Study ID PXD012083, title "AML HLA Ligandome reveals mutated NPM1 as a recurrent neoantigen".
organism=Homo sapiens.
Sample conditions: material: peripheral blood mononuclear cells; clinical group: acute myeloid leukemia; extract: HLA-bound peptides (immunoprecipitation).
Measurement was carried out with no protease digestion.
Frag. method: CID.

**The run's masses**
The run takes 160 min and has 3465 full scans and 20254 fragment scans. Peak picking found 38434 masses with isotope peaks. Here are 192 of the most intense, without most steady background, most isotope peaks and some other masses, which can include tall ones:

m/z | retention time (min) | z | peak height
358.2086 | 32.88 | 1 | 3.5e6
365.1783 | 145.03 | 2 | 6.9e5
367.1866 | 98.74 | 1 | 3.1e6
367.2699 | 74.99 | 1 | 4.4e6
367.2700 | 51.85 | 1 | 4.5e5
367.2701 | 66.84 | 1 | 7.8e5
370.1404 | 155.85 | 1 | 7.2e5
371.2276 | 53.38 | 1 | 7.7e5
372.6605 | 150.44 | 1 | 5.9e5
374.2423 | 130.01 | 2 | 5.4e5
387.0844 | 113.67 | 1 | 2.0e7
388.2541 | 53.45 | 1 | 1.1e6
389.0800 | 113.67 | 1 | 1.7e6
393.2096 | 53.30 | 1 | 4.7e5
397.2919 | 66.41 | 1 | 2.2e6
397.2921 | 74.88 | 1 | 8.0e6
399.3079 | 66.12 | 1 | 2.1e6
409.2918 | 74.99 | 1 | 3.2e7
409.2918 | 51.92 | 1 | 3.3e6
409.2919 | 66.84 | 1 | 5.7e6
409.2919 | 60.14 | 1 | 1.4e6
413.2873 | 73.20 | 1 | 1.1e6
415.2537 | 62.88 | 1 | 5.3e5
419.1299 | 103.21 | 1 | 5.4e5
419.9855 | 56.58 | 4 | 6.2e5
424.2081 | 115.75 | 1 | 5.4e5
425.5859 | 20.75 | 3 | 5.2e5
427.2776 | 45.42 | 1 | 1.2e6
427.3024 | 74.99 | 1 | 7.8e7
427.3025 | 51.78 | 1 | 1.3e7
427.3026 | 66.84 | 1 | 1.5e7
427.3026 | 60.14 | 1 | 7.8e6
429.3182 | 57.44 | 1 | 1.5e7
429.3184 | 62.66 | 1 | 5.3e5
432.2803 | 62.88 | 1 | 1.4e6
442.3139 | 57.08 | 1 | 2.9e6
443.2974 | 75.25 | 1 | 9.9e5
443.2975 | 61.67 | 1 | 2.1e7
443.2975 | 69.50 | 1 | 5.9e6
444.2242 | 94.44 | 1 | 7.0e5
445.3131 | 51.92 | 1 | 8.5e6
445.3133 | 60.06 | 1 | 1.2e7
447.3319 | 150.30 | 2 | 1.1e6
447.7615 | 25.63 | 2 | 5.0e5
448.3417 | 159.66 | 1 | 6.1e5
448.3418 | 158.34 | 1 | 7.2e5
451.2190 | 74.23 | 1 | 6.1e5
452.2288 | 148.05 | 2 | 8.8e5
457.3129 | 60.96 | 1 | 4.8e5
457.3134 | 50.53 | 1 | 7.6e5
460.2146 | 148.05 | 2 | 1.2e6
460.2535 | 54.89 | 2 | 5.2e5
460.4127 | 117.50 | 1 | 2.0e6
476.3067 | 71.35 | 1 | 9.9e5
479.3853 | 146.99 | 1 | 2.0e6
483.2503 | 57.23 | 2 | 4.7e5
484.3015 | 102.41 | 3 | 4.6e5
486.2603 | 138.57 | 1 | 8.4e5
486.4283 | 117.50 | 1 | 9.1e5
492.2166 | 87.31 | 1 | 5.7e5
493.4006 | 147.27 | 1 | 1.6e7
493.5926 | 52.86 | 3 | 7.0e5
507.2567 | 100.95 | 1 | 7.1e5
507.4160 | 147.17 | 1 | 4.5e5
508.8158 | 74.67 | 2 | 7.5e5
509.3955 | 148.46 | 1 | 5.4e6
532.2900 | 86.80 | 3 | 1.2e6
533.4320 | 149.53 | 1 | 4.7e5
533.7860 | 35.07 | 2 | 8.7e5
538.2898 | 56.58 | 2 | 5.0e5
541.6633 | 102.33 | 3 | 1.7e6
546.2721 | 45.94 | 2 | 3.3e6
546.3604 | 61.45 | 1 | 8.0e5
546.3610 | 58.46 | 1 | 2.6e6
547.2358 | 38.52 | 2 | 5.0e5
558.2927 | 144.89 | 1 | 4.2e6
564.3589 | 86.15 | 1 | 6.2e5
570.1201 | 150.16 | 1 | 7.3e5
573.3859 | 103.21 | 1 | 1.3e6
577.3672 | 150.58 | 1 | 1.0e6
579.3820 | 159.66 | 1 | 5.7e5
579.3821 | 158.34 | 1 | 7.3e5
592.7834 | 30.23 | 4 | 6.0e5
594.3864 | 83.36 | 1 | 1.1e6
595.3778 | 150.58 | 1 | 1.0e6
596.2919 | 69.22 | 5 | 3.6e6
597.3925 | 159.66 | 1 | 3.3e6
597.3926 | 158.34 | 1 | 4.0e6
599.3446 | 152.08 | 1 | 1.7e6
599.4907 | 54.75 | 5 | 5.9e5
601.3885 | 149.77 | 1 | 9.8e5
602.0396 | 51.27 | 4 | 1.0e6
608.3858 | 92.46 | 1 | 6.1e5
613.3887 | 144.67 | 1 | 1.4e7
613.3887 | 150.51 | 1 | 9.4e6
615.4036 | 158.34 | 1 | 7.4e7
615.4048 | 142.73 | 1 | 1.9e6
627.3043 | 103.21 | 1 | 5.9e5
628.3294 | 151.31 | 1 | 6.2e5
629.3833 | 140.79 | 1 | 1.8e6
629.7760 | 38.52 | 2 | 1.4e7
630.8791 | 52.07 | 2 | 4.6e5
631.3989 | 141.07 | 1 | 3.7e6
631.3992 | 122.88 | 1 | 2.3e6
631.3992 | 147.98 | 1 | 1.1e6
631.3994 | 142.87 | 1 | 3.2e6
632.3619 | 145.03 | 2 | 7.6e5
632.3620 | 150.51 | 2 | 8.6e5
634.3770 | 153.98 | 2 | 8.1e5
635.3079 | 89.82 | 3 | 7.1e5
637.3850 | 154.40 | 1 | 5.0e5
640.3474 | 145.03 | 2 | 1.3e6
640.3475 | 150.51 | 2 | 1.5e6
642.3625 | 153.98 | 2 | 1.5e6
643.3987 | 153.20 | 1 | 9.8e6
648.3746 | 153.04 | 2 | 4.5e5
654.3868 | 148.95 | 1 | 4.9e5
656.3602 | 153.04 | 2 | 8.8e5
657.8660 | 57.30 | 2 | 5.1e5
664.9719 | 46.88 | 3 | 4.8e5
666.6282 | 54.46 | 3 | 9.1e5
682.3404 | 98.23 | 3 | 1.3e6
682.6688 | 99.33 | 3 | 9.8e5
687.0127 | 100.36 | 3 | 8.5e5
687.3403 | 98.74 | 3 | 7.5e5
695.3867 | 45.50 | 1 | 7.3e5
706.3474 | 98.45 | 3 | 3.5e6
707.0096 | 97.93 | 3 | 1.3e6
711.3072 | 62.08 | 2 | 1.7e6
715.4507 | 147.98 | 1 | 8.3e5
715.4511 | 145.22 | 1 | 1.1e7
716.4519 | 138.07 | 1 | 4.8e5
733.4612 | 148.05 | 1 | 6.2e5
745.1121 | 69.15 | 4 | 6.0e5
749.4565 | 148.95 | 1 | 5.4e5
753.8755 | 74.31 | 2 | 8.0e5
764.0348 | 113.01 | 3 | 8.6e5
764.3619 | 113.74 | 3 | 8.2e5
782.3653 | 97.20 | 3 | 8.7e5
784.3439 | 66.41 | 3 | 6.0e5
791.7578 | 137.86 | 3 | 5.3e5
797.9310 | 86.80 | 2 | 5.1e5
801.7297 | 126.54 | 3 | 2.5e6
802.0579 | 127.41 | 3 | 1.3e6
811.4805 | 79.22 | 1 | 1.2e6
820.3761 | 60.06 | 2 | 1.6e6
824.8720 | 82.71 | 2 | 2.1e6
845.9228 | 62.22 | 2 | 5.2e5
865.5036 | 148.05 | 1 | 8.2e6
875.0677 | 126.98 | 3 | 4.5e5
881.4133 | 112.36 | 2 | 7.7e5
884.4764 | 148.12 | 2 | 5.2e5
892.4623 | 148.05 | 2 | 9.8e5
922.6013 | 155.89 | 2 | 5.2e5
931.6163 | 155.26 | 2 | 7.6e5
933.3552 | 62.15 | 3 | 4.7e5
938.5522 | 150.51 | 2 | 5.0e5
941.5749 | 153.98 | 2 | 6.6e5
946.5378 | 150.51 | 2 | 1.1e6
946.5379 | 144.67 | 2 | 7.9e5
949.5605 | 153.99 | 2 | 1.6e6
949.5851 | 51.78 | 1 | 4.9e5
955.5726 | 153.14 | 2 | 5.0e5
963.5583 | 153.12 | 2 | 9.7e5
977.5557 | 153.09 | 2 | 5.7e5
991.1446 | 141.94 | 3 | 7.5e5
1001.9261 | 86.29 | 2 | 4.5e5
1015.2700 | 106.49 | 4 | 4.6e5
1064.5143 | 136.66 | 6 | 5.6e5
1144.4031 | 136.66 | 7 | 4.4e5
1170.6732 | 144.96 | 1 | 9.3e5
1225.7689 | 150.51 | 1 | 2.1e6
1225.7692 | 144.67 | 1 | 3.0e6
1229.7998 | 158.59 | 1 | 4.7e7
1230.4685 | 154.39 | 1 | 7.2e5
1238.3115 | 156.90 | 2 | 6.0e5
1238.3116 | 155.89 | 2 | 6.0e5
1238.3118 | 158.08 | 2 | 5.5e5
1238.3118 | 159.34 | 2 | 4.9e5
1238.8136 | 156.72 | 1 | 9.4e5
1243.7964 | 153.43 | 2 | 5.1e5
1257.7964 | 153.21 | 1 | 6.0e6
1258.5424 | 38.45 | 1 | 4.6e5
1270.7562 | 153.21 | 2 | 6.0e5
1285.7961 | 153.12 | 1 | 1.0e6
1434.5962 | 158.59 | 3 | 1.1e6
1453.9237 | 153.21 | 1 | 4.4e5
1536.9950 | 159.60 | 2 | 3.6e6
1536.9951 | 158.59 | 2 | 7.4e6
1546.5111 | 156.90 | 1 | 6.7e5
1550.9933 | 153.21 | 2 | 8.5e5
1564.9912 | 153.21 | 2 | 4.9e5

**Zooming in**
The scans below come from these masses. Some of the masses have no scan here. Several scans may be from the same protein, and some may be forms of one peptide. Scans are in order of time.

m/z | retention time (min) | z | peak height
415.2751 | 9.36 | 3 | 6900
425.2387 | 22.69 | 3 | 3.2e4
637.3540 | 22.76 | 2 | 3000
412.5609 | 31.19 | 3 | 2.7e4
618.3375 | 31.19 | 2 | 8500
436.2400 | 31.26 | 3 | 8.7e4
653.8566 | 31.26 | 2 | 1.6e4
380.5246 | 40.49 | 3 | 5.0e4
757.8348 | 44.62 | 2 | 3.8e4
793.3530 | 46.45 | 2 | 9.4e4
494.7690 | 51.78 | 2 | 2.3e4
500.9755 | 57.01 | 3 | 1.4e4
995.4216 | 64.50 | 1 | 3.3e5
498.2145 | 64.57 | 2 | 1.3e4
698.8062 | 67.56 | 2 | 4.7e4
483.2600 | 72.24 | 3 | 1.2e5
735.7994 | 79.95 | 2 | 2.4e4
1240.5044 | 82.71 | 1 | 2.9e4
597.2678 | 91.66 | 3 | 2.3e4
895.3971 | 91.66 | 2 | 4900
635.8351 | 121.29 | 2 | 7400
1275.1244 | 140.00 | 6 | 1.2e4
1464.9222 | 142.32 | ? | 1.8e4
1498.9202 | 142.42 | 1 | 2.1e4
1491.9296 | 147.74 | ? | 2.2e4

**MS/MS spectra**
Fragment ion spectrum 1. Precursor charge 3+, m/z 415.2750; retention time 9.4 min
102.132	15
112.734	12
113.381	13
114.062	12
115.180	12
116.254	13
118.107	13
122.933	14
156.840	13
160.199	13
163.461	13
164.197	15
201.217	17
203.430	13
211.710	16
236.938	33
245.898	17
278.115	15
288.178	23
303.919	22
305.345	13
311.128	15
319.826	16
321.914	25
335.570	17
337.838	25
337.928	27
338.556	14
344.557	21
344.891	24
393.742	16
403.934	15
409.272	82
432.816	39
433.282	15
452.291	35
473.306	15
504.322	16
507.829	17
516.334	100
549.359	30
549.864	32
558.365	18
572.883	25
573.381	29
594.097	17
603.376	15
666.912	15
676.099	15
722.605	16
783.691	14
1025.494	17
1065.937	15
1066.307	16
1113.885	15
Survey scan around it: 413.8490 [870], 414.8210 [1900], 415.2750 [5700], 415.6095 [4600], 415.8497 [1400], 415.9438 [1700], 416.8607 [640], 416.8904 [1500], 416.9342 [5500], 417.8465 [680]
Best hit: VLKVTKAAGTKK
Reliability: 95%
Fragment matches:
102.132	15	n/a
112.734	12	n/a
113.381	13	n/a
114.062	12	n/a
115.180	12	n/a
116.254	13	n/a
118.107	13	n/a
122.933	14	n/a
156.840	13	n/a
160.199	13	n/a
163.461	13	n/a
164.197	15	n/a
201.217	17	n/a
203.430	13	n/a
211.710	16	n/a
236.938	33	n/a
245.898	17	n/a
278.115	15	n/a
288.178	23	y(6)++
303.919	22	n/a
305.345	13	n/a
311.128	15	n/a
319.826	16	n/a
321.914	25	n/a
335.570	17	n/a
337.838	25	n/a
337.928	27	n/a
338.556	14	n/a
344.557	21	n/a
344.891	24	n/a
393.742	16	y(8)-H2O++
403.934	15	n/a
409.272	82	precursor-H2O+++
432.816	39	n/a
433.282	15	y(4)
452.291	35	y(9)++
473.306	15	n/a
504.322	16	y(5)
507.829	17	y(10)-NH3++
516.334	100	y(10)++
549.359	30	b(11)++
549.864	32	b(11)++ isotope
558.365	18	n/a
572.883	25	y(11)++
573.381	29	y(11)++ isotope
594.097	17	n/a
603.376	15	n/a
666.912	15	n/a
676.099	15	n/a
722.605	16	n/a
783.691	14	n/a
1025.494	17	n/a
1065.937	15	n/a
1066.307	16	n/a
1113.885	15	n/a

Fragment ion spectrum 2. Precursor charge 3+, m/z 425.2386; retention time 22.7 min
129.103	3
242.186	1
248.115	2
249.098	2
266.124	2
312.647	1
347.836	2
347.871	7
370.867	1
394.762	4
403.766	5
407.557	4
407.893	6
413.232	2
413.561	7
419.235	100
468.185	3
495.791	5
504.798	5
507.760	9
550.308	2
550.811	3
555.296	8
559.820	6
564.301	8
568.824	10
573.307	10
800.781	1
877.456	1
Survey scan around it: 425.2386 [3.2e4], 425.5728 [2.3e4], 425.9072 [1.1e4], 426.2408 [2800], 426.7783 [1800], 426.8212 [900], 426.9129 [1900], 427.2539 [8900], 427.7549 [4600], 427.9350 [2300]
Best hit: HQSDRYVKIK
Reliability: 99%
Fragment matches:
129.103	3	y(1)-H2O
242.186	1	y(2)-H2O
248.115	2	b(2)-H2O
249.098	2	b(2)-NH3
266.124	2	b(2)
312.647	1	b(5)++
347.836	2	n/a
347.871	7	n/a
370.867	1	n/a
394.762	4	n/a
403.766	5	y(6)++
407.557	4	n/a
407.893	6	n/a
413.232	2	n/a
413.561	7	n/a
419.235	100	precursor-H2O+++
468.185	3	b(4)
495.791	5	y(8)-H2O++
504.798	5	y(8)++
507.760	9	b(8)++
550.308	2	n/a
550.811	3	n/a
555.296	8	b(9)-H2O++
559.820	6	y(9)-H2O++
564.301	8	b(9)++
568.824	10	y(9)++
573.307	10	n/a
800.781	1	n/a
877.456	1	n/a

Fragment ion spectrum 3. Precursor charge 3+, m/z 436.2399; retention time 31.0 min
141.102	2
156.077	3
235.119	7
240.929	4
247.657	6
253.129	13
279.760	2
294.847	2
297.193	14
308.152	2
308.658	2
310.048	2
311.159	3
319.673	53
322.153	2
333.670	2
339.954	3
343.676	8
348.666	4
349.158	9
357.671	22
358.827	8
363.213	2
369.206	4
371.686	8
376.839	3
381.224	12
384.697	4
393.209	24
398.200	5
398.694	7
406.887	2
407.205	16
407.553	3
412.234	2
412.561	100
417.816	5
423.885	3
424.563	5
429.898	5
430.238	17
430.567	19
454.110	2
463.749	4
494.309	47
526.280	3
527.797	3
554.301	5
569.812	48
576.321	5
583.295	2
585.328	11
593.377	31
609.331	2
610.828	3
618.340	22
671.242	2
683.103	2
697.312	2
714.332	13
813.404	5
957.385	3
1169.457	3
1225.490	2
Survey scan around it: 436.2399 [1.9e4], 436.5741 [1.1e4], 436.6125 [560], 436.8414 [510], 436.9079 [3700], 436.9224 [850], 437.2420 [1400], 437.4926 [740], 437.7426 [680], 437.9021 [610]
Best hit: APSRNGMVLKPH
Reliability: 99%
Fragment matches:
141.102	2	a(2)
156.077	3	y(1)
235.119	7	y(2)-H2O
240.929	4	n/a
247.657	6	y(4)++
253.129	13	y(2)
279.760	2	n/a
294.847	2	n/a
297.193	14	y(5)++
308.152	2	n/a
308.658	2	n/a
310.048	2	n/a
311.159	3	n/a
319.673	53	n/a
322.153	2	n/a
333.670	2	n/a
339.954	3	n/a
343.676	8	n/a
348.666	4	b(7)-H2O++
349.158	9	b(7)-NH3++
357.671	22	b(7)++
358.827	8	n/a
363.213	2	y(3)-H2O
369.206	4	n/a
371.686	8	n/a
376.839	3	n/a
381.224	12	y(3)
384.697	4	n/a
393.209	24	n/a
398.200	5	b(8)-H2O++
398.694	7	b(8)-NH3++
406.887	2	n/a
407.205	16	b(8)++
407.553	3	n/a
412.234	2	b(4)
412.561	100	y(11)+++
417.816	5	n/a
423.885	3	n/a
424.563	5	n/a
429.898	5	n/a
430.238	17	precursor-H2O+++
430.567	19	precursor-NH3+++
454.110	2	n/a
463.749	4	b(9)++
494.309	47	y(4)
526.280	3	n/a
527.797	3	b(10)++
554.301	5	n/a
569.812	48	y(10)++
576.321	5	b(11)++
583.295	2	b(6)
585.328	11	n/a
593.377	31	y(5)
609.331	2	y(11)-H2O++
610.828	3	n/a
618.340	22	y(11)++
671.242	2	n/a
683.103	2	n/a
697.312	2	b(7)-NH3
714.332	13	b(7)
813.404	5	b(8)
957.385	3	n/a
1169.457	3	n/a
1225.490	2	n/a

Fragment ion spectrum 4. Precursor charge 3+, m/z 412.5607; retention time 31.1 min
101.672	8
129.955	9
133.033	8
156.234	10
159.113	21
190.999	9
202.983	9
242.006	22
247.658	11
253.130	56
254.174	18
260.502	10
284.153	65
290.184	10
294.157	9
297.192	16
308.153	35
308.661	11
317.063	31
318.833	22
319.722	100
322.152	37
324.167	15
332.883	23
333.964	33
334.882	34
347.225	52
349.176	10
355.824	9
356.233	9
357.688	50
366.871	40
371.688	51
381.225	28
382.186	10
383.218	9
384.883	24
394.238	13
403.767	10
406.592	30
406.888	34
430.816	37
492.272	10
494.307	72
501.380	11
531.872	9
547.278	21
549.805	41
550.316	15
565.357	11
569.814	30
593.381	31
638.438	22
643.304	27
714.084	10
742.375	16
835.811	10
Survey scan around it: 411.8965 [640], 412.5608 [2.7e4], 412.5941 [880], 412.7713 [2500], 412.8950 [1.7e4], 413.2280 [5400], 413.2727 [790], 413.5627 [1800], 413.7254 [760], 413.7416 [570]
Compared with scan 3, the neutral mass is about 71.04 Da lighter. Recurring here: scan 3's y(2), y(3), y(4), y(4)++, y(5), y(5)++ and y(10)++. Moved by the same mass, divided by the ion's charge: scan 3's b(7) to 643.304 (b(6) here), b(7)++ to 322.152 (b(6)++ here), b(8) to 742.375 (b(7) here), b(8)++ to 371.688 (b(7)++ here), b(10)++ to 492.272 (b(9)++ here).
Best hit: PSRNGMVLKPH
Reliability: 98%
Fragment matches:
101.672	8	n/a
129.955	9	n/a
133.033	8	n/a
156.234	10	n/a
159.113	21	n/a
190.999	9	n/a
202.983	9	n/a
242.006	22	n/a
247.658	11	y(4)++
253.130	56	y(2)
254.174	18	n/a
260.502	10	n/a
284.153	65	n/a
290.184	10	n/a
294.157	9	n/a
297.192	16	y(5)++
308.153	35	n/a
308.661	11	n/a
317.063	31	n/a
318.833	22	n/a
319.722	100	n/a
322.152	37	b(6)++
324.167	15	b(3)-NH3
332.883	23	n/a
333.964	33	n/a
334.882	34	n/a
347.225	52	n/a
349.176	10	n/a
355.824	9	n/a
356.233	9	n/a
357.688	50	n/a
366.871	40	n/a
371.688	51	b(7)++
381.225	28	y(3)
382.186	10	n/a
383.218	9	n/a
384.883	24	n/a
394.238	13	n/a
403.767	10	n/a
406.592	30	n/a
406.888	34	precursor-NH3+++
430.816	37	n/a
492.272	10	b(9)++
494.307	72	y(4)
501.380	11	n/a
531.872	9	n/a
547.278	21	n/a
549.805	41	n/a
550.316	15	n/a
565.357	11	n/a
569.814	30	y(10)++
593.381	31	y(5)
638.438	22	n/a
643.304	27	b(6)
714.084	10	n/a
742.375	16	b(7)
835.811	10	n/a

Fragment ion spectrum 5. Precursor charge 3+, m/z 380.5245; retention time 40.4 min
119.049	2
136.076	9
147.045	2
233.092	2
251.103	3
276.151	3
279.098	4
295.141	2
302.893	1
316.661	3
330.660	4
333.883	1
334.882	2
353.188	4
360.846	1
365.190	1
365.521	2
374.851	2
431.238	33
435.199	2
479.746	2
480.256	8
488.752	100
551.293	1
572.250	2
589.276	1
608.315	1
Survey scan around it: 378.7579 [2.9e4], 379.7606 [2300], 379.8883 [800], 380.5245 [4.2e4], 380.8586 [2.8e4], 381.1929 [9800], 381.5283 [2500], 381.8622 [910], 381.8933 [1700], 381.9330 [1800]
Best hit: AAAGGGGFRNVY
Reliability: 60%
Fragment matches:
119.049	2	n/a
136.076	9	imm. Y
147.045	2	n/a
233.092	2	n/a
251.103	3	n/a
276.151	3	y(4)++
279.098	4	n/a
295.141	2	n/a
302.893	1	n/a
316.661	3	n/a
330.660	4	n/a
333.883	1	n/a
334.882	2	n/a
353.188	4	n/a
360.846	1	n/a
365.190	1	n/a
365.521	2	n/a
374.851	2	precursor-NH3+++
431.238	33	n/a
435.199	2	n/a
479.746	2	b(11)++
480.256	8	n/a
488.752	100	n/a
551.293	1	y(4)
572.250	2	n/a
589.276	1	b(8)
608.315	1	n/a

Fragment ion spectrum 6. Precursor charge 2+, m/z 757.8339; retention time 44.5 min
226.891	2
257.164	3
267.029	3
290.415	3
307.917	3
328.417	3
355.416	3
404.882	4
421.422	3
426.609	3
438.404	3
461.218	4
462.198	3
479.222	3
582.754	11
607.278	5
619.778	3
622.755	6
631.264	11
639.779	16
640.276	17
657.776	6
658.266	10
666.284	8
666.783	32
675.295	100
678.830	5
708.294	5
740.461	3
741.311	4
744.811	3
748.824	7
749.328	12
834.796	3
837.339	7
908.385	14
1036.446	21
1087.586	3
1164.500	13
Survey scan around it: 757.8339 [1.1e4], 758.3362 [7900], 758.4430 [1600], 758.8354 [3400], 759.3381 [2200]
Best hit: ANAAQHDEAQQNAF
Reliability: 99%
Fragment matches:
226.891	2	n/a
257.164	3	n/a
267.029	3	n/a
290.415	3	n/a
307.917	3	n/a
328.417	3	n/a
355.416	3	n/a
404.882	4	n/a
421.422	3	n/a
426.609	3	n/a
438.404	3	n/a
461.218	4	n/a
462.198	3	y(4)-NH3
479.222	3	y(4)
582.754	11	b(11)++
607.278	5	y(5)
619.778	3	n/a
622.755	6	n/a
631.264	11	b(12)-NH3++
639.779	16	b(12)++
640.276	17	b(12)++ isotope
657.776	6	n/a
658.266	10	n/a
666.284	8	b(13)-H2O++
666.783	32	b(13)-NH3++
675.295	100	b(13)++
678.830	5	n/a
708.294	5	b(7)
740.461	3	n/a
741.311	4	n/a
744.811	3	n/a
748.824	7	precursor-H2O++
749.328	12	precursor-NH3++
834.796	3	n/a
837.339	7	b(8)
908.385	14	b(9)
1036.446	21	b(10)
1087.586	3	n/a
1164.500	13	b(11)

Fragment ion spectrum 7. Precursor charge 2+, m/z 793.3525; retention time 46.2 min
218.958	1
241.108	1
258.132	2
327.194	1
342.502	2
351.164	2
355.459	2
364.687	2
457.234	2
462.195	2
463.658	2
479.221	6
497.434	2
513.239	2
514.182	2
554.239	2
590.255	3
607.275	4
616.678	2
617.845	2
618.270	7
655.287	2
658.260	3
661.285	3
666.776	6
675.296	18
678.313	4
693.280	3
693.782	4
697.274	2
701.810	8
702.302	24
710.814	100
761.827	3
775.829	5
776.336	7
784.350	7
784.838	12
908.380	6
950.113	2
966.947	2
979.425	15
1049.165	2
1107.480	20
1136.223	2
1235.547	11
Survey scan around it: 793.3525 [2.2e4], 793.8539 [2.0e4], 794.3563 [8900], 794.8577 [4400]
Compared with scan 6, the neutral mass is about 71.04 Da heavier. The peaks in common include scan 6's y(4) and y(5). Shifted by that mass, divided by the ion's charge: that scan's b(8) to 908.380 (b(9) here), b(9) to 979.425 (b(10) here), b(10) to 1107.480 (b(11) here), b(11) to 1235.547 (b(12) here), b(11)++ to 618.270 (b(12)++ here).
Best hit: AANAAQHDEAQQNAF
Reliability: 90%
Fragment matches:
218.958	1	n/a
241.108	1	n/a
258.132	2	n/a
327.194	1	n/a
342.502	2	n/a
351.164	2	y(3)
355.459	2	n/a
364.687	2	n/a
457.234	2	n/a
462.195	2	y(4)-NH3
463.658	2	n/a
479.221	6	y(4)
497.434	2	n/a
513.239	2	n/a
514.182	2	n/a
554.239	2	b(11)++
590.255	3	y(5)-NH3
607.275	4	y(5)
616.678	2	n/a
617.845	2	n/a
618.270	7	b(12)++
655.287	2	n/a
658.260	3	n/a
661.285	3	y(6)-NH3
666.776	6	b(13)-NH3++
675.296	18	b(13)++
678.313	4	y(6)
693.280	3	n/a
693.782	4	n/a
697.274	2	n/a
701.810	8	b(14)-H2O++
702.302	24	b(14)-NH3++
710.814	100	b(14)++
761.827	3	n/a
775.829	5	n/a
776.336	7	n/a
784.350	7	precursor-H2O++
784.838	12	precursor-NH3++
908.380	6	b(9)
950.113	2	n/a
966.947	2	n/a
979.425	15	b(10)
1049.165	2	n/a
1107.480	20	b(11)
1136.223	2	n/a
1235.547	11	b(12)

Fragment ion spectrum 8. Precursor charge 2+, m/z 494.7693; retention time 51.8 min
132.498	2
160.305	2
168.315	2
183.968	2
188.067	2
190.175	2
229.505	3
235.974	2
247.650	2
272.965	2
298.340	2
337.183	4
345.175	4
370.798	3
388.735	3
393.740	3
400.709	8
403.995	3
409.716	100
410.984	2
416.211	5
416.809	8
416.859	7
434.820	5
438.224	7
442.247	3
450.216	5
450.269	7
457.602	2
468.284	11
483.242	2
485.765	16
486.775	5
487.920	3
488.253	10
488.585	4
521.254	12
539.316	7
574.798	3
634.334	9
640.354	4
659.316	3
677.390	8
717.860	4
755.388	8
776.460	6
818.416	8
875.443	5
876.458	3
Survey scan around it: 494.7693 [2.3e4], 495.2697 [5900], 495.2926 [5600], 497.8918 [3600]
Best hit: LGPSLATDKS
Reliability: 99%
Fragment matches:
132.498	2	n/a
160.305	2	n/a
168.315	2	n/a
183.968	2	n/a
188.067	2	n/a
190.175	2	n/a
229.505	3	n/a
235.974	2	n/a
247.650	2	n/a
272.965	2	n/a
298.340	2	n/a
337.183	4	b(4)-H2O
345.175	4	int(TDK)
370.798	3	n/a
388.735	3	n/a
393.740	3	n/a
400.709	8	y(8)-H2O++
403.995	3	n/a
409.716	100	y(8)++
410.984	2	n/a
416.211	5	int(ATDK)
416.809	8	n/a
416.859	7	n/a
434.820	5	n/a
438.224	7	y(9)++
442.247	3	b(9)++
450.216	5	y(4)
450.269	7	b(5)-H2O
457.602	2	n/a
468.284	11	b(5)
483.242	2	n/a
485.765	16	precursor-H2O++
486.775	5	n/a
487.920	3	n/a
488.253	10	n/a
488.585	4	n/a
521.254	12	y(5)
539.316	7	b(6)
574.798	3	n/a
634.334	9	y(6)
640.354	4	b(7)
659.316	3	n/a
677.390	8	n/a
717.860	4	n/a
755.388	8	b(8)
776.460	6	n/a
818.416	8	y(8)
875.443	5	y(9)
876.458	3	n/a

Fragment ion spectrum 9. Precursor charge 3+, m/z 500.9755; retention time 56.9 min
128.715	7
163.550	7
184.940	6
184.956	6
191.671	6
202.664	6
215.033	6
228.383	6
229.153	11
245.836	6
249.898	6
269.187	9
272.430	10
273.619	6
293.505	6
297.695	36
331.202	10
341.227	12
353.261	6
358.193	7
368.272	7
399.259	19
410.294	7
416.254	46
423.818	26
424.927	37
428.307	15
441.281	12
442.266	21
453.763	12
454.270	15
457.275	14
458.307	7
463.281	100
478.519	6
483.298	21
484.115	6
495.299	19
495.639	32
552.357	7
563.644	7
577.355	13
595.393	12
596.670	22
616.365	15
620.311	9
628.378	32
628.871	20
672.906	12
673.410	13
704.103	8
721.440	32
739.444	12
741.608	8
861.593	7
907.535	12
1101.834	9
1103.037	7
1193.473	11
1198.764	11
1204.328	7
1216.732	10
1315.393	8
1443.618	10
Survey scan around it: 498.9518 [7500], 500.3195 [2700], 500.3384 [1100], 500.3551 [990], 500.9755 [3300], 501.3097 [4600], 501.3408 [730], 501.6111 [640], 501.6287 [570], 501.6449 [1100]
Best hit: RIAPRPASGPIRPI
Reliability: 99%
Fragment matches:
128.715	7	n/a
163.550	7	n/a
184.940	6	n/a
184.956	6	n/a
191.671	6	n/a
202.664	6	n/a
215.033	6	n/a
228.383	6	n/a
229.153	11	y(2)
245.836	6	n/a
249.898	6	n/a
269.187	9	n/a
272.430	10	n/a
273.619	6	n/a
293.505	6	n/a
297.695	36	b(5)++
331.202	10	n/a
341.227	12	b(3)
353.261	6	n/a
358.193	7	n/a
368.272	7	n/a
399.259	19	n/a
410.294	7	n/a
416.254	46	b(8)-H2O++
423.818	26	n/a
424.927	37	n/a
428.307	15	n/a
441.281	12	n/a
442.266	21	n/a
453.763	12	b(9)++
454.270	15	y(9)++
457.275	14	n/a
458.307	7	n/a
463.281	100	n/a
478.519	6	n/a
483.298	21	n/a
484.115	6	n/a
495.299	19	precursor-NH3+++
495.639	32	n/a
552.357	7	n/a
563.644	7	n/a
577.355	13	b(5)-NH3
595.393	12	y(5)
596.670	22	n/a
616.365	15	y(12)++
620.311	9	n/a
628.378	32	b(12)-NH3++
628.871	20	n/a
672.906	12	y(13)++
673.410	13	y(13)++ isotope
704.103	8	n/a
721.440	32	y(7)-H2O
739.444	12	y(7)
741.608	8	n/a
861.593	7	n/a
907.535	12	y(9)
1101.834	9	n/a
1103.037	7	n/a
1193.473	11	n/a
1198.764	11	n/a
1204.328	7	n/a
1216.732	10	n/a
1315.393	8	n/a
1443.618	10	n/a

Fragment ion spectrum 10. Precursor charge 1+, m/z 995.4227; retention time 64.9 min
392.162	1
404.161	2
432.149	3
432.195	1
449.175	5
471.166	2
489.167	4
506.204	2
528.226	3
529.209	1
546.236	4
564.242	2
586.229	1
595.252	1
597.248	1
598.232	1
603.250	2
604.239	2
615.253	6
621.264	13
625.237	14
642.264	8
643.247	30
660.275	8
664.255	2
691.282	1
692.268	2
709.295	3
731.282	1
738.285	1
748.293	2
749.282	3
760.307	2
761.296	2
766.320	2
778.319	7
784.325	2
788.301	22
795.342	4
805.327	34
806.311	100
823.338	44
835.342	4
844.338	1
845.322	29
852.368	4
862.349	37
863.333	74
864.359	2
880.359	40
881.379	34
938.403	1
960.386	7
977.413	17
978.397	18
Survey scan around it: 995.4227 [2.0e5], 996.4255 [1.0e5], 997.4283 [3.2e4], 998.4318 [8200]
Best hit: GGPYGGGNYGP
Reliability: 99%
Fragment matches:
392.162	1	n/a
404.161	2	n/a
432.149	3	n/a
432.195	1	n/a
449.175	5	n/a
471.166	2	n/a
489.167	4	n/a
506.204	2	n/a
528.226	3	b(7)-H2O
529.209	1	n/a
546.236	4	b(7)
564.242	2	y(6)
586.229	1	n/a
595.252	1	n/a
597.248	1	n/a
598.232	1	n/a
603.250	2	n/a
604.239	2	y(7)-NH3
615.253	6	n/a
621.264	13	y(7)
625.237	14	n/a
642.264	8	b(8)-H2O
643.247	30	b(8)-NH3
660.275	8	b(8)
664.255	2	n/a
691.282	1	n/a
692.268	2	n/a
709.295	3	n/a
731.282	1	n/a
738.285	1	n/a
748.293	2	n/a
749.282	3	n/a
760.307	2	n/a
761.296	2	n/a
766.320	2	n/a
778.319	7	n/a
784.325	2	y(8)
788.301	22	n/a
795.342	4	a(9)
805.327	34	b(9)-H2O
806.311	100	b(9)-NH3
823.338	44	b(9)
835.342	4	n/a
844.338	1	n/a
845.322	29	n/a
852.368	4	a(10)
862.349	37	b(10)-H2O
863.333	74	b(10)-NH3
864.359	2	y(9)-NH3
880.359	40	b(10)
881.379	34	y(9)
938.403	1	y(10)
960.386	7	n/a
977.413	17	precursor-H2O
978.397	18	precursor-NH3

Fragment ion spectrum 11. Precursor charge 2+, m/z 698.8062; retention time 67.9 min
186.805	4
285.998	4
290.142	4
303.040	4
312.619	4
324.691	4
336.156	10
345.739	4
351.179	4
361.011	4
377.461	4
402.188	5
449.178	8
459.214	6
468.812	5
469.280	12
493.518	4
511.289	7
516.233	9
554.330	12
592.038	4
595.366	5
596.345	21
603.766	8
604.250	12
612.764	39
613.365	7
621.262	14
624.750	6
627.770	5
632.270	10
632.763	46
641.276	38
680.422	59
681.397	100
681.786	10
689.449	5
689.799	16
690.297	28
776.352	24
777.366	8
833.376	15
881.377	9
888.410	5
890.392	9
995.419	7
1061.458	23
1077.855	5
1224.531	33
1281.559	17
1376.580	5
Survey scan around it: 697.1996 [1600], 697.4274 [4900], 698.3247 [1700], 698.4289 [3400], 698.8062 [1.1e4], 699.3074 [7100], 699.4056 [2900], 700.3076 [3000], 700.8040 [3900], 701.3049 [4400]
Against scan 10, the neutral mass is about 401.18 Da heavier. The peaks in common include scan 10's y(7) and y(9). Moved by the same mass: scan 10's b(8) to 1061.458 (b(11) here), b(9) to 1224.531 (b(12) here), b(10) to 1281.559 (b(13) here).
Best hit: RNMGGPYGGGNYGP
Reliability: 99%
Fragment matches:
186.805	4	n/a
285.998	4	n/a
290.142	4	n/a
303.040	4	n/a
312.619	4	n/a
324.691	4	n/a
336.156	10	y(3)
345.739	4	n/a
351.179	4	n/a
361.011	4	n/a
377.461	4	n/a
402.188	5	b(3)
449.178	8	n/a
459.214	6	b(4)
468.812	5	n/a
469.280	12	n/a
493.518	4	n/a
511.289	7	n/a
516.233	9	b(5)
554.330	12	n/a
592.038	4	n/a
595.366	5	n/a
596.345	21	n/a
603.766	8	b(12)-H2O++
604.250	12	b(12)-NH3++
612.764	39	b(12)++
613.365	7	n/a
621.262	14	y(7)
624.750	6	n/a
627.770	5	n/a
632.270	10	b(13)-H2O++
632.763	46	b(13)-NH3++
641.276	38	b(13)++
680.422	59	n/a
681.397	100	n/a
681.786	10	n/a
689.449	5	n/a
689.799	16	precursor-H2O++
690.297	28	precursor-NH3++
776.352	24	b(7)
777.366	8	n/a
833.376	15	b(8)
881.377	9	y(9)
888.410	5	n/a
890.392	9	b(9)
995.419	7	y(11)
1061.458	23	b(11)
1077.855	5	n/a
1224.531	33	b(12)
1281.559	17	b(13)
1376.580	5	n/a

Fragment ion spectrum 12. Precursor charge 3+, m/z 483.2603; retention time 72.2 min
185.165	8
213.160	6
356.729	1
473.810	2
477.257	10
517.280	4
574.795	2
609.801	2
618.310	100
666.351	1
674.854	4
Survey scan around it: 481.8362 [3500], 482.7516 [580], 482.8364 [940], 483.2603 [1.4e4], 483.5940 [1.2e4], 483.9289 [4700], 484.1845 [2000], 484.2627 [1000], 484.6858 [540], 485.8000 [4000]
Best hit: VLSDVLLDDIFAQ
Reliability: 60%
Runners-up: VIDVFHKYAKGNG (prob. 10%)
Fragment matches, assuming the first:
185.165	8	a(2)
213.160	6	b(2)
356.729	1	n/a
473.810	2	n/a
477.257	10	precursor-H2O+++
517.280	4	n/a
574.795	2	n/a
609.801	2	n/a
618.310	100	n/a
666.351	1	n/a
674.854	4	n/a

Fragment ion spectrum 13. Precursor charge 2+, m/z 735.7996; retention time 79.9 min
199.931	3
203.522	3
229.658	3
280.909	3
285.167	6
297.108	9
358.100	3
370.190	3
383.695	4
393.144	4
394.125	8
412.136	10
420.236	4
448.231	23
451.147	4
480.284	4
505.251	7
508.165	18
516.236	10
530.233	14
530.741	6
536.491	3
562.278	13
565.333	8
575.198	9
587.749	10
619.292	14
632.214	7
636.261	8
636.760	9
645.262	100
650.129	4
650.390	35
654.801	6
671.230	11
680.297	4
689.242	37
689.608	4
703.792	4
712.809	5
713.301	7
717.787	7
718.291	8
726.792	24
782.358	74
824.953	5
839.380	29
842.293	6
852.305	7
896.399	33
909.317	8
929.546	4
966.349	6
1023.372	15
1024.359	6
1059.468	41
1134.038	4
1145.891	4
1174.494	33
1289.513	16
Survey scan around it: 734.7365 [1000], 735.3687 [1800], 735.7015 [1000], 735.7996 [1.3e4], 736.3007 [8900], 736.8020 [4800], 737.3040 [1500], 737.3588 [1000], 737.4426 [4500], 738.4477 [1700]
Best hit: RGAYGGGYGGYDDY
Reliability: 99%
Fragment matches:
199.931	3	n/a
203.522	3	n/a
229.658	3	n/a
280.909	3	n/a
285.167	6	b(3)
297.108	9	y(2)
358.100	3	n/a
370.190	3	n/a
383.695	4	n/a
393.144	4	int(GGYD)
394.125	8	y(3)-H2O
412.136	10	y(3)
420.236	4	a(4)
448.231	23	b(4)
451.147	4	int(GYDD)
480.284	4	n/a
505.251	7	b(5)
508.165	18	n/a
516.236	10	n/a
530.233	14	b(11)++
530.741	6	n/a
536.491	3	n/a
562.278	13	b(6)
565.333	8	n/a
575.198	9	y(4)
587.749	10	b(12)++
619.292	14	b(7)
632.214	7	y(5)
636.261	8	b(13)-H2O++
636.760	9	b(13)-H2O++ isotope
645.262	100	b(13)++
650.129	4	n/a
650.390	35	n/a
654.801	6	n/a
671.230	11	y(6)-H2O
680.297	4	n/a
689.242	37	y(6)
689.608	4	n/a
703.792	4	n/a
712.809	5	n/a
713.301	7	n/a
717.787	7	n/a
718.291	8	n/a
726.792	24	precursor-H2O++
782.358	74	b(8)
824.953	5	n/a
839.380	29	b(9)
842.293	6	n/a
852.305	7	y(7)
896.399	33	b(10)
909.317	8	y(8)
929.546	4	n/a
966.349	6	y(9)
1023.372	15	y(10)
1024.359	6	n/a
1059.468	41	b(11)
1134.038	4	n/a
1145.891	4	n/a
1174.494	33	b(12)
1289.513	16	b(13)

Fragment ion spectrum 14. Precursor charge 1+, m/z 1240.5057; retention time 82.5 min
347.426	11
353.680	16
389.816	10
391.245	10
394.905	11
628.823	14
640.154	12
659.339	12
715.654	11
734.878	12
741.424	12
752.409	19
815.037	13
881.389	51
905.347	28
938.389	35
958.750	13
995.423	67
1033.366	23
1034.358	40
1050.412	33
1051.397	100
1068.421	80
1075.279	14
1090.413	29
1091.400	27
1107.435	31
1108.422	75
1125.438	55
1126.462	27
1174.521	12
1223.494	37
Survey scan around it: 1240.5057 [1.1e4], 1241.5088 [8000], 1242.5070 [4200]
Relative to scan 11, this peptide measures about 156.10 Da lighter. The peaks in common include scan 11's y(9) and y(11). Moved by the same mass: that scan's b(11) to 905.347 (b(10) here), b(12) to 1068.421 (b(11) here), b(13) to 1125.438 (b(12) here).
Best hit: NMGGPYGGGNYGP
Reliability: 99%
Fragment matches:
347.426	11	n/a
353.680	16	n/a
389.816	10	n/a
391.245	10	n/a
394.905	11	n/a
628.823	14	n/a
640.154	12	n/a
659.339	12	n/a
715.654	11	n/a
734.878	12	n/a
741.424	12	n/a
752.409	19	n/a
815.037	13	n/a
881.389	51	y(9)
905.347	28	b(10)
938.389	35	y(10)
958.750	13	n/a
995.423	67	y(11)
1033.366	23	n/a
1034.358	40	n/a
1050.412	33	b(11)-H2O
1051.397	100	b(11)-NH3
1068.421	80	b(11)
1075.279	14	n/a
1090.413	29	n/a
1091.400	27	n/a
1107.435	31	b(12)-H2O
1108.422	75	b(12)-NH3
1125.438	55	b(12)
1126.462	27	y(12)
1174.521	12	n/a
1223.494	37	precursor-NH3

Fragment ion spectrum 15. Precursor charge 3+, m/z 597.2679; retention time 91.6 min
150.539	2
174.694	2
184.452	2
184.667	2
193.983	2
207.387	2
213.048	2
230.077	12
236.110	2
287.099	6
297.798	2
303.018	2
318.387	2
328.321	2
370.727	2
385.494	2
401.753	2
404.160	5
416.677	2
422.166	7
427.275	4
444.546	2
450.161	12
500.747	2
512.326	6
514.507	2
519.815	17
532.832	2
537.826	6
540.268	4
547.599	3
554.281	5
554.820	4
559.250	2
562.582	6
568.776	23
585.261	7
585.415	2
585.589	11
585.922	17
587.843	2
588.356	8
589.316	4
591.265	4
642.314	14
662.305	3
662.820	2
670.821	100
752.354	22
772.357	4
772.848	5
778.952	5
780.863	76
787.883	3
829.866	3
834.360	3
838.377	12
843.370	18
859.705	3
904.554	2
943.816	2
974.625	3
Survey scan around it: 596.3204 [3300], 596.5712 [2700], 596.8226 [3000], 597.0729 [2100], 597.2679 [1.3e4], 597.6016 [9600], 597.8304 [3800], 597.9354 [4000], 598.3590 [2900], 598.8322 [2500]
Best hit: NDGYGFGSDRFGRDLN
Reliability: 90%
Fragment matches:
150.539	2	n/a
174.694	2	n/a
184.452	2	n/a
184.667	2	n/a
193.983	2	n/a
207.387	2	n/a
213.048	2	b(2)-NH3
230.077	12	b(2)
236.110	2	n/a
287.099	6	b(3)
297.798	2	n/a
303.018	2	n/a
318.387	2	n/a
328.321	2	n/a
370.727	2	n/a
385.494	2	n/a
401.753	2	n/a
404.160	5	n/a
416.677	2	n/a
422.166	7	a(4)
427.275	4	n/a
444.546	2	n/a
450.161	12	b(4)
500.747	2	n/a
512.326	6	n/a
514.507	2	n/a
519.815	17	n/a
532.832	2	n/a
537.826	6	n/a
540.268	4	y(9)++
547.599	3	n/a
554.281	5	n/a
554.820	4	n/a
559.250	2	y(15)+++
562.582	6	n/a
568.776	23	y(10)++
585.261	7	n/a
585.415	2	n/a
585.589	11	n/a
585.922	17	n/a
587.843	2	n/a
588.356	8	n/a
589.316	4	n/a
591.265	4	precursor-H2O+++
642.314	14	y(11)++
662.305	3	y(12)-NH3++
662.820	2	n/a
670.821	100	y(12)++
752.354	22	y(13)++
772.357	4	y(14)-NH3++
772.848	5	n/a
778.952	5	n/a
780.863	76	y(14)++
787.883	3	n/a
829.866	3	y(15)-NH3++
834.360	3	n/a
838.377	12	y(15)++
843.370	18	n/a
859.705	3	n/a
904.554	2	n/a
943.816	2	n/a
974.625	3	n/a

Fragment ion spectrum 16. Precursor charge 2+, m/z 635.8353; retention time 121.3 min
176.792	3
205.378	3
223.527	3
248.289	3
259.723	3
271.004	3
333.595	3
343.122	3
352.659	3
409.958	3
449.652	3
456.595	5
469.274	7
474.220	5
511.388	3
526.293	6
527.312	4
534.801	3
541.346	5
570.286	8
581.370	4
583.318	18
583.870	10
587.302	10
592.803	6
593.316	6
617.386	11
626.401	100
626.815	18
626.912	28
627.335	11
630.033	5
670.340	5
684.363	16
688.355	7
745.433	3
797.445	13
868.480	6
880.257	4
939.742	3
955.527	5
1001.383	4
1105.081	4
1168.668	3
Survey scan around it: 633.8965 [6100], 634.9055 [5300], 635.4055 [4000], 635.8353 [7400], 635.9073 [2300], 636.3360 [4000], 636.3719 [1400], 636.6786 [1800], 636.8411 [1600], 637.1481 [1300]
Best hit: SDISALTGGTVHL
Reliability: 99%
Fragment matches:
176.792	3	n/a
205.378	3	n/a
223.527	3	n/a
248.289	3	n/a
259.723	3	n/a
271.004	3	n/a
333.595	3	n/a
343.122	3	n/a
352.659	3	n/a
409.958	3	n/a
449.652	3	n/a
456.595	5	n/a
469.274	7	y(4)
474.220	5	b(5)
511.388	3	n/a
526.293	6	y(5)
527.312	4	n/a
534.801	3	y(11)++
541.346	5	n/a
570.286	8	b(12)++
581.370	4	n/a
583.318	18	y(6)
583.870	10	n/a
587.302	10	b(6)
592.803	6	n/a
593.316	6	n/a
617.386	11	n/a
626.401	100	n/a
626.815	18	n/a
626.912	28	n/a
627.335	11	n/a
630.033	5	n/a
670.340	5	b(7)-H2O
684.363	16	y(7)
688.355	7	b(7)
745.433	3	n/a
797.445	13	y(8)
868.480	6	y(9)
880.257	4	n/a
939.742	3	n/a
955.527	5	y(10)
1001.383	4	n/a
1105.081	4	n/a
1168.668	3	n/a

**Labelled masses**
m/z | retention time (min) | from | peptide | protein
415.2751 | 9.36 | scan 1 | VLKVTKAAGTKK | RPS11
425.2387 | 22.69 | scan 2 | HQSDRYVKIK | RPL32
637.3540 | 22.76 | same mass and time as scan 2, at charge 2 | HQSDRYVKIK | RPL32
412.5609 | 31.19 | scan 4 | PSRNGMVLKPH | RPL13
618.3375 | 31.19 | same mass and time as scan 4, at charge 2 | PSRNGMVLKPH | RPL13
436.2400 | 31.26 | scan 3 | APSRNGMVLKPH | RPL13
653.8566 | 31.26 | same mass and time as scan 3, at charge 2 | APSRNGMVLKPH | RPL13
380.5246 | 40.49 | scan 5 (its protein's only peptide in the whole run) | AAAGGGGFRNVY (uncertain) | KCNK3, if the peptide is right (rests on one peptide)
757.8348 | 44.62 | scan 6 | ANAAQHDEAQQNAF | spa of Staphylococcus aureus, a contaminant
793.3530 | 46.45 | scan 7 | AANAAQHDEAQQNAF | spa of Staphylococcus aureus, a contaminant
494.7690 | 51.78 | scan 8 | LGPSLATDKS | TMX1
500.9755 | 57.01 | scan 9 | RIAPRPASGPIRPI | RPL13
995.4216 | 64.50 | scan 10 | GGPYGGGNYGP | HNRNPA2B1
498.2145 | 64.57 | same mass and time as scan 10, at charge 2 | GGPYGGGNYGP | HNRNPA2B1
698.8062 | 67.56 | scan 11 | RNMGGPYGGGNYGP | HNRNPA2B1
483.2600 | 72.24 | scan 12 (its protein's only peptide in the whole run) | VLSDVLLDDIFAQ (uncertain) | ARFGEF1, if the peptide is right (rests on one peptide)
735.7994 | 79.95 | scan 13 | RGAYGGGYGGYDDY | HNRNPH1 (or a close relative)
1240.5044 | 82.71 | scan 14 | NMGGPYGGGNYGP | HNRNPA2B1
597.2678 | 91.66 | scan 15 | NDGYGFGSDRFGRDLN | HNRNPH1 (or a close relative)
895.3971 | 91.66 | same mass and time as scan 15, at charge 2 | NDGYGFGSDRFGRDLN | HNRNPH1 (or a close relative)
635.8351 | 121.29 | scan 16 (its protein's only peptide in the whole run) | SDISALTGGTVHL | NGDN (rests on one peptide)
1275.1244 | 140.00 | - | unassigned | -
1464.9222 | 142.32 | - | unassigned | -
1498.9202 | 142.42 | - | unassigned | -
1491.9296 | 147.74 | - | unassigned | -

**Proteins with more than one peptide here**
- Scans 3, 4 and 9: 3 peptides of Large ribosomal subunit protein eL13 (RPL13, P26373). These scans cover residues 2-13 and 45-58 of its 211 residues.
- Scans 6 and 7: 2 peptides of Immunoglobulin G-binding protein A (spa, P38507, Staphylococcus aureus), a common contaminant. These scans cover residues 33-47 of its 508 residues.
- Scans 10, 11 and 14: 3 peptides of Heterogeneous nuclear ribonucleoproteins A2/B1 (HNRNPA2B1, P22626). These scans cover residues 325-338 of its 353 residues.
- Scans 13 and 15: 2 peptides of Heterogeneous nuclear ribonucleoprotein H (HNRNPH1, P31943). These scans cover residues 233-246 and 250-265 of its 449 residues. Each could also come from a close relative.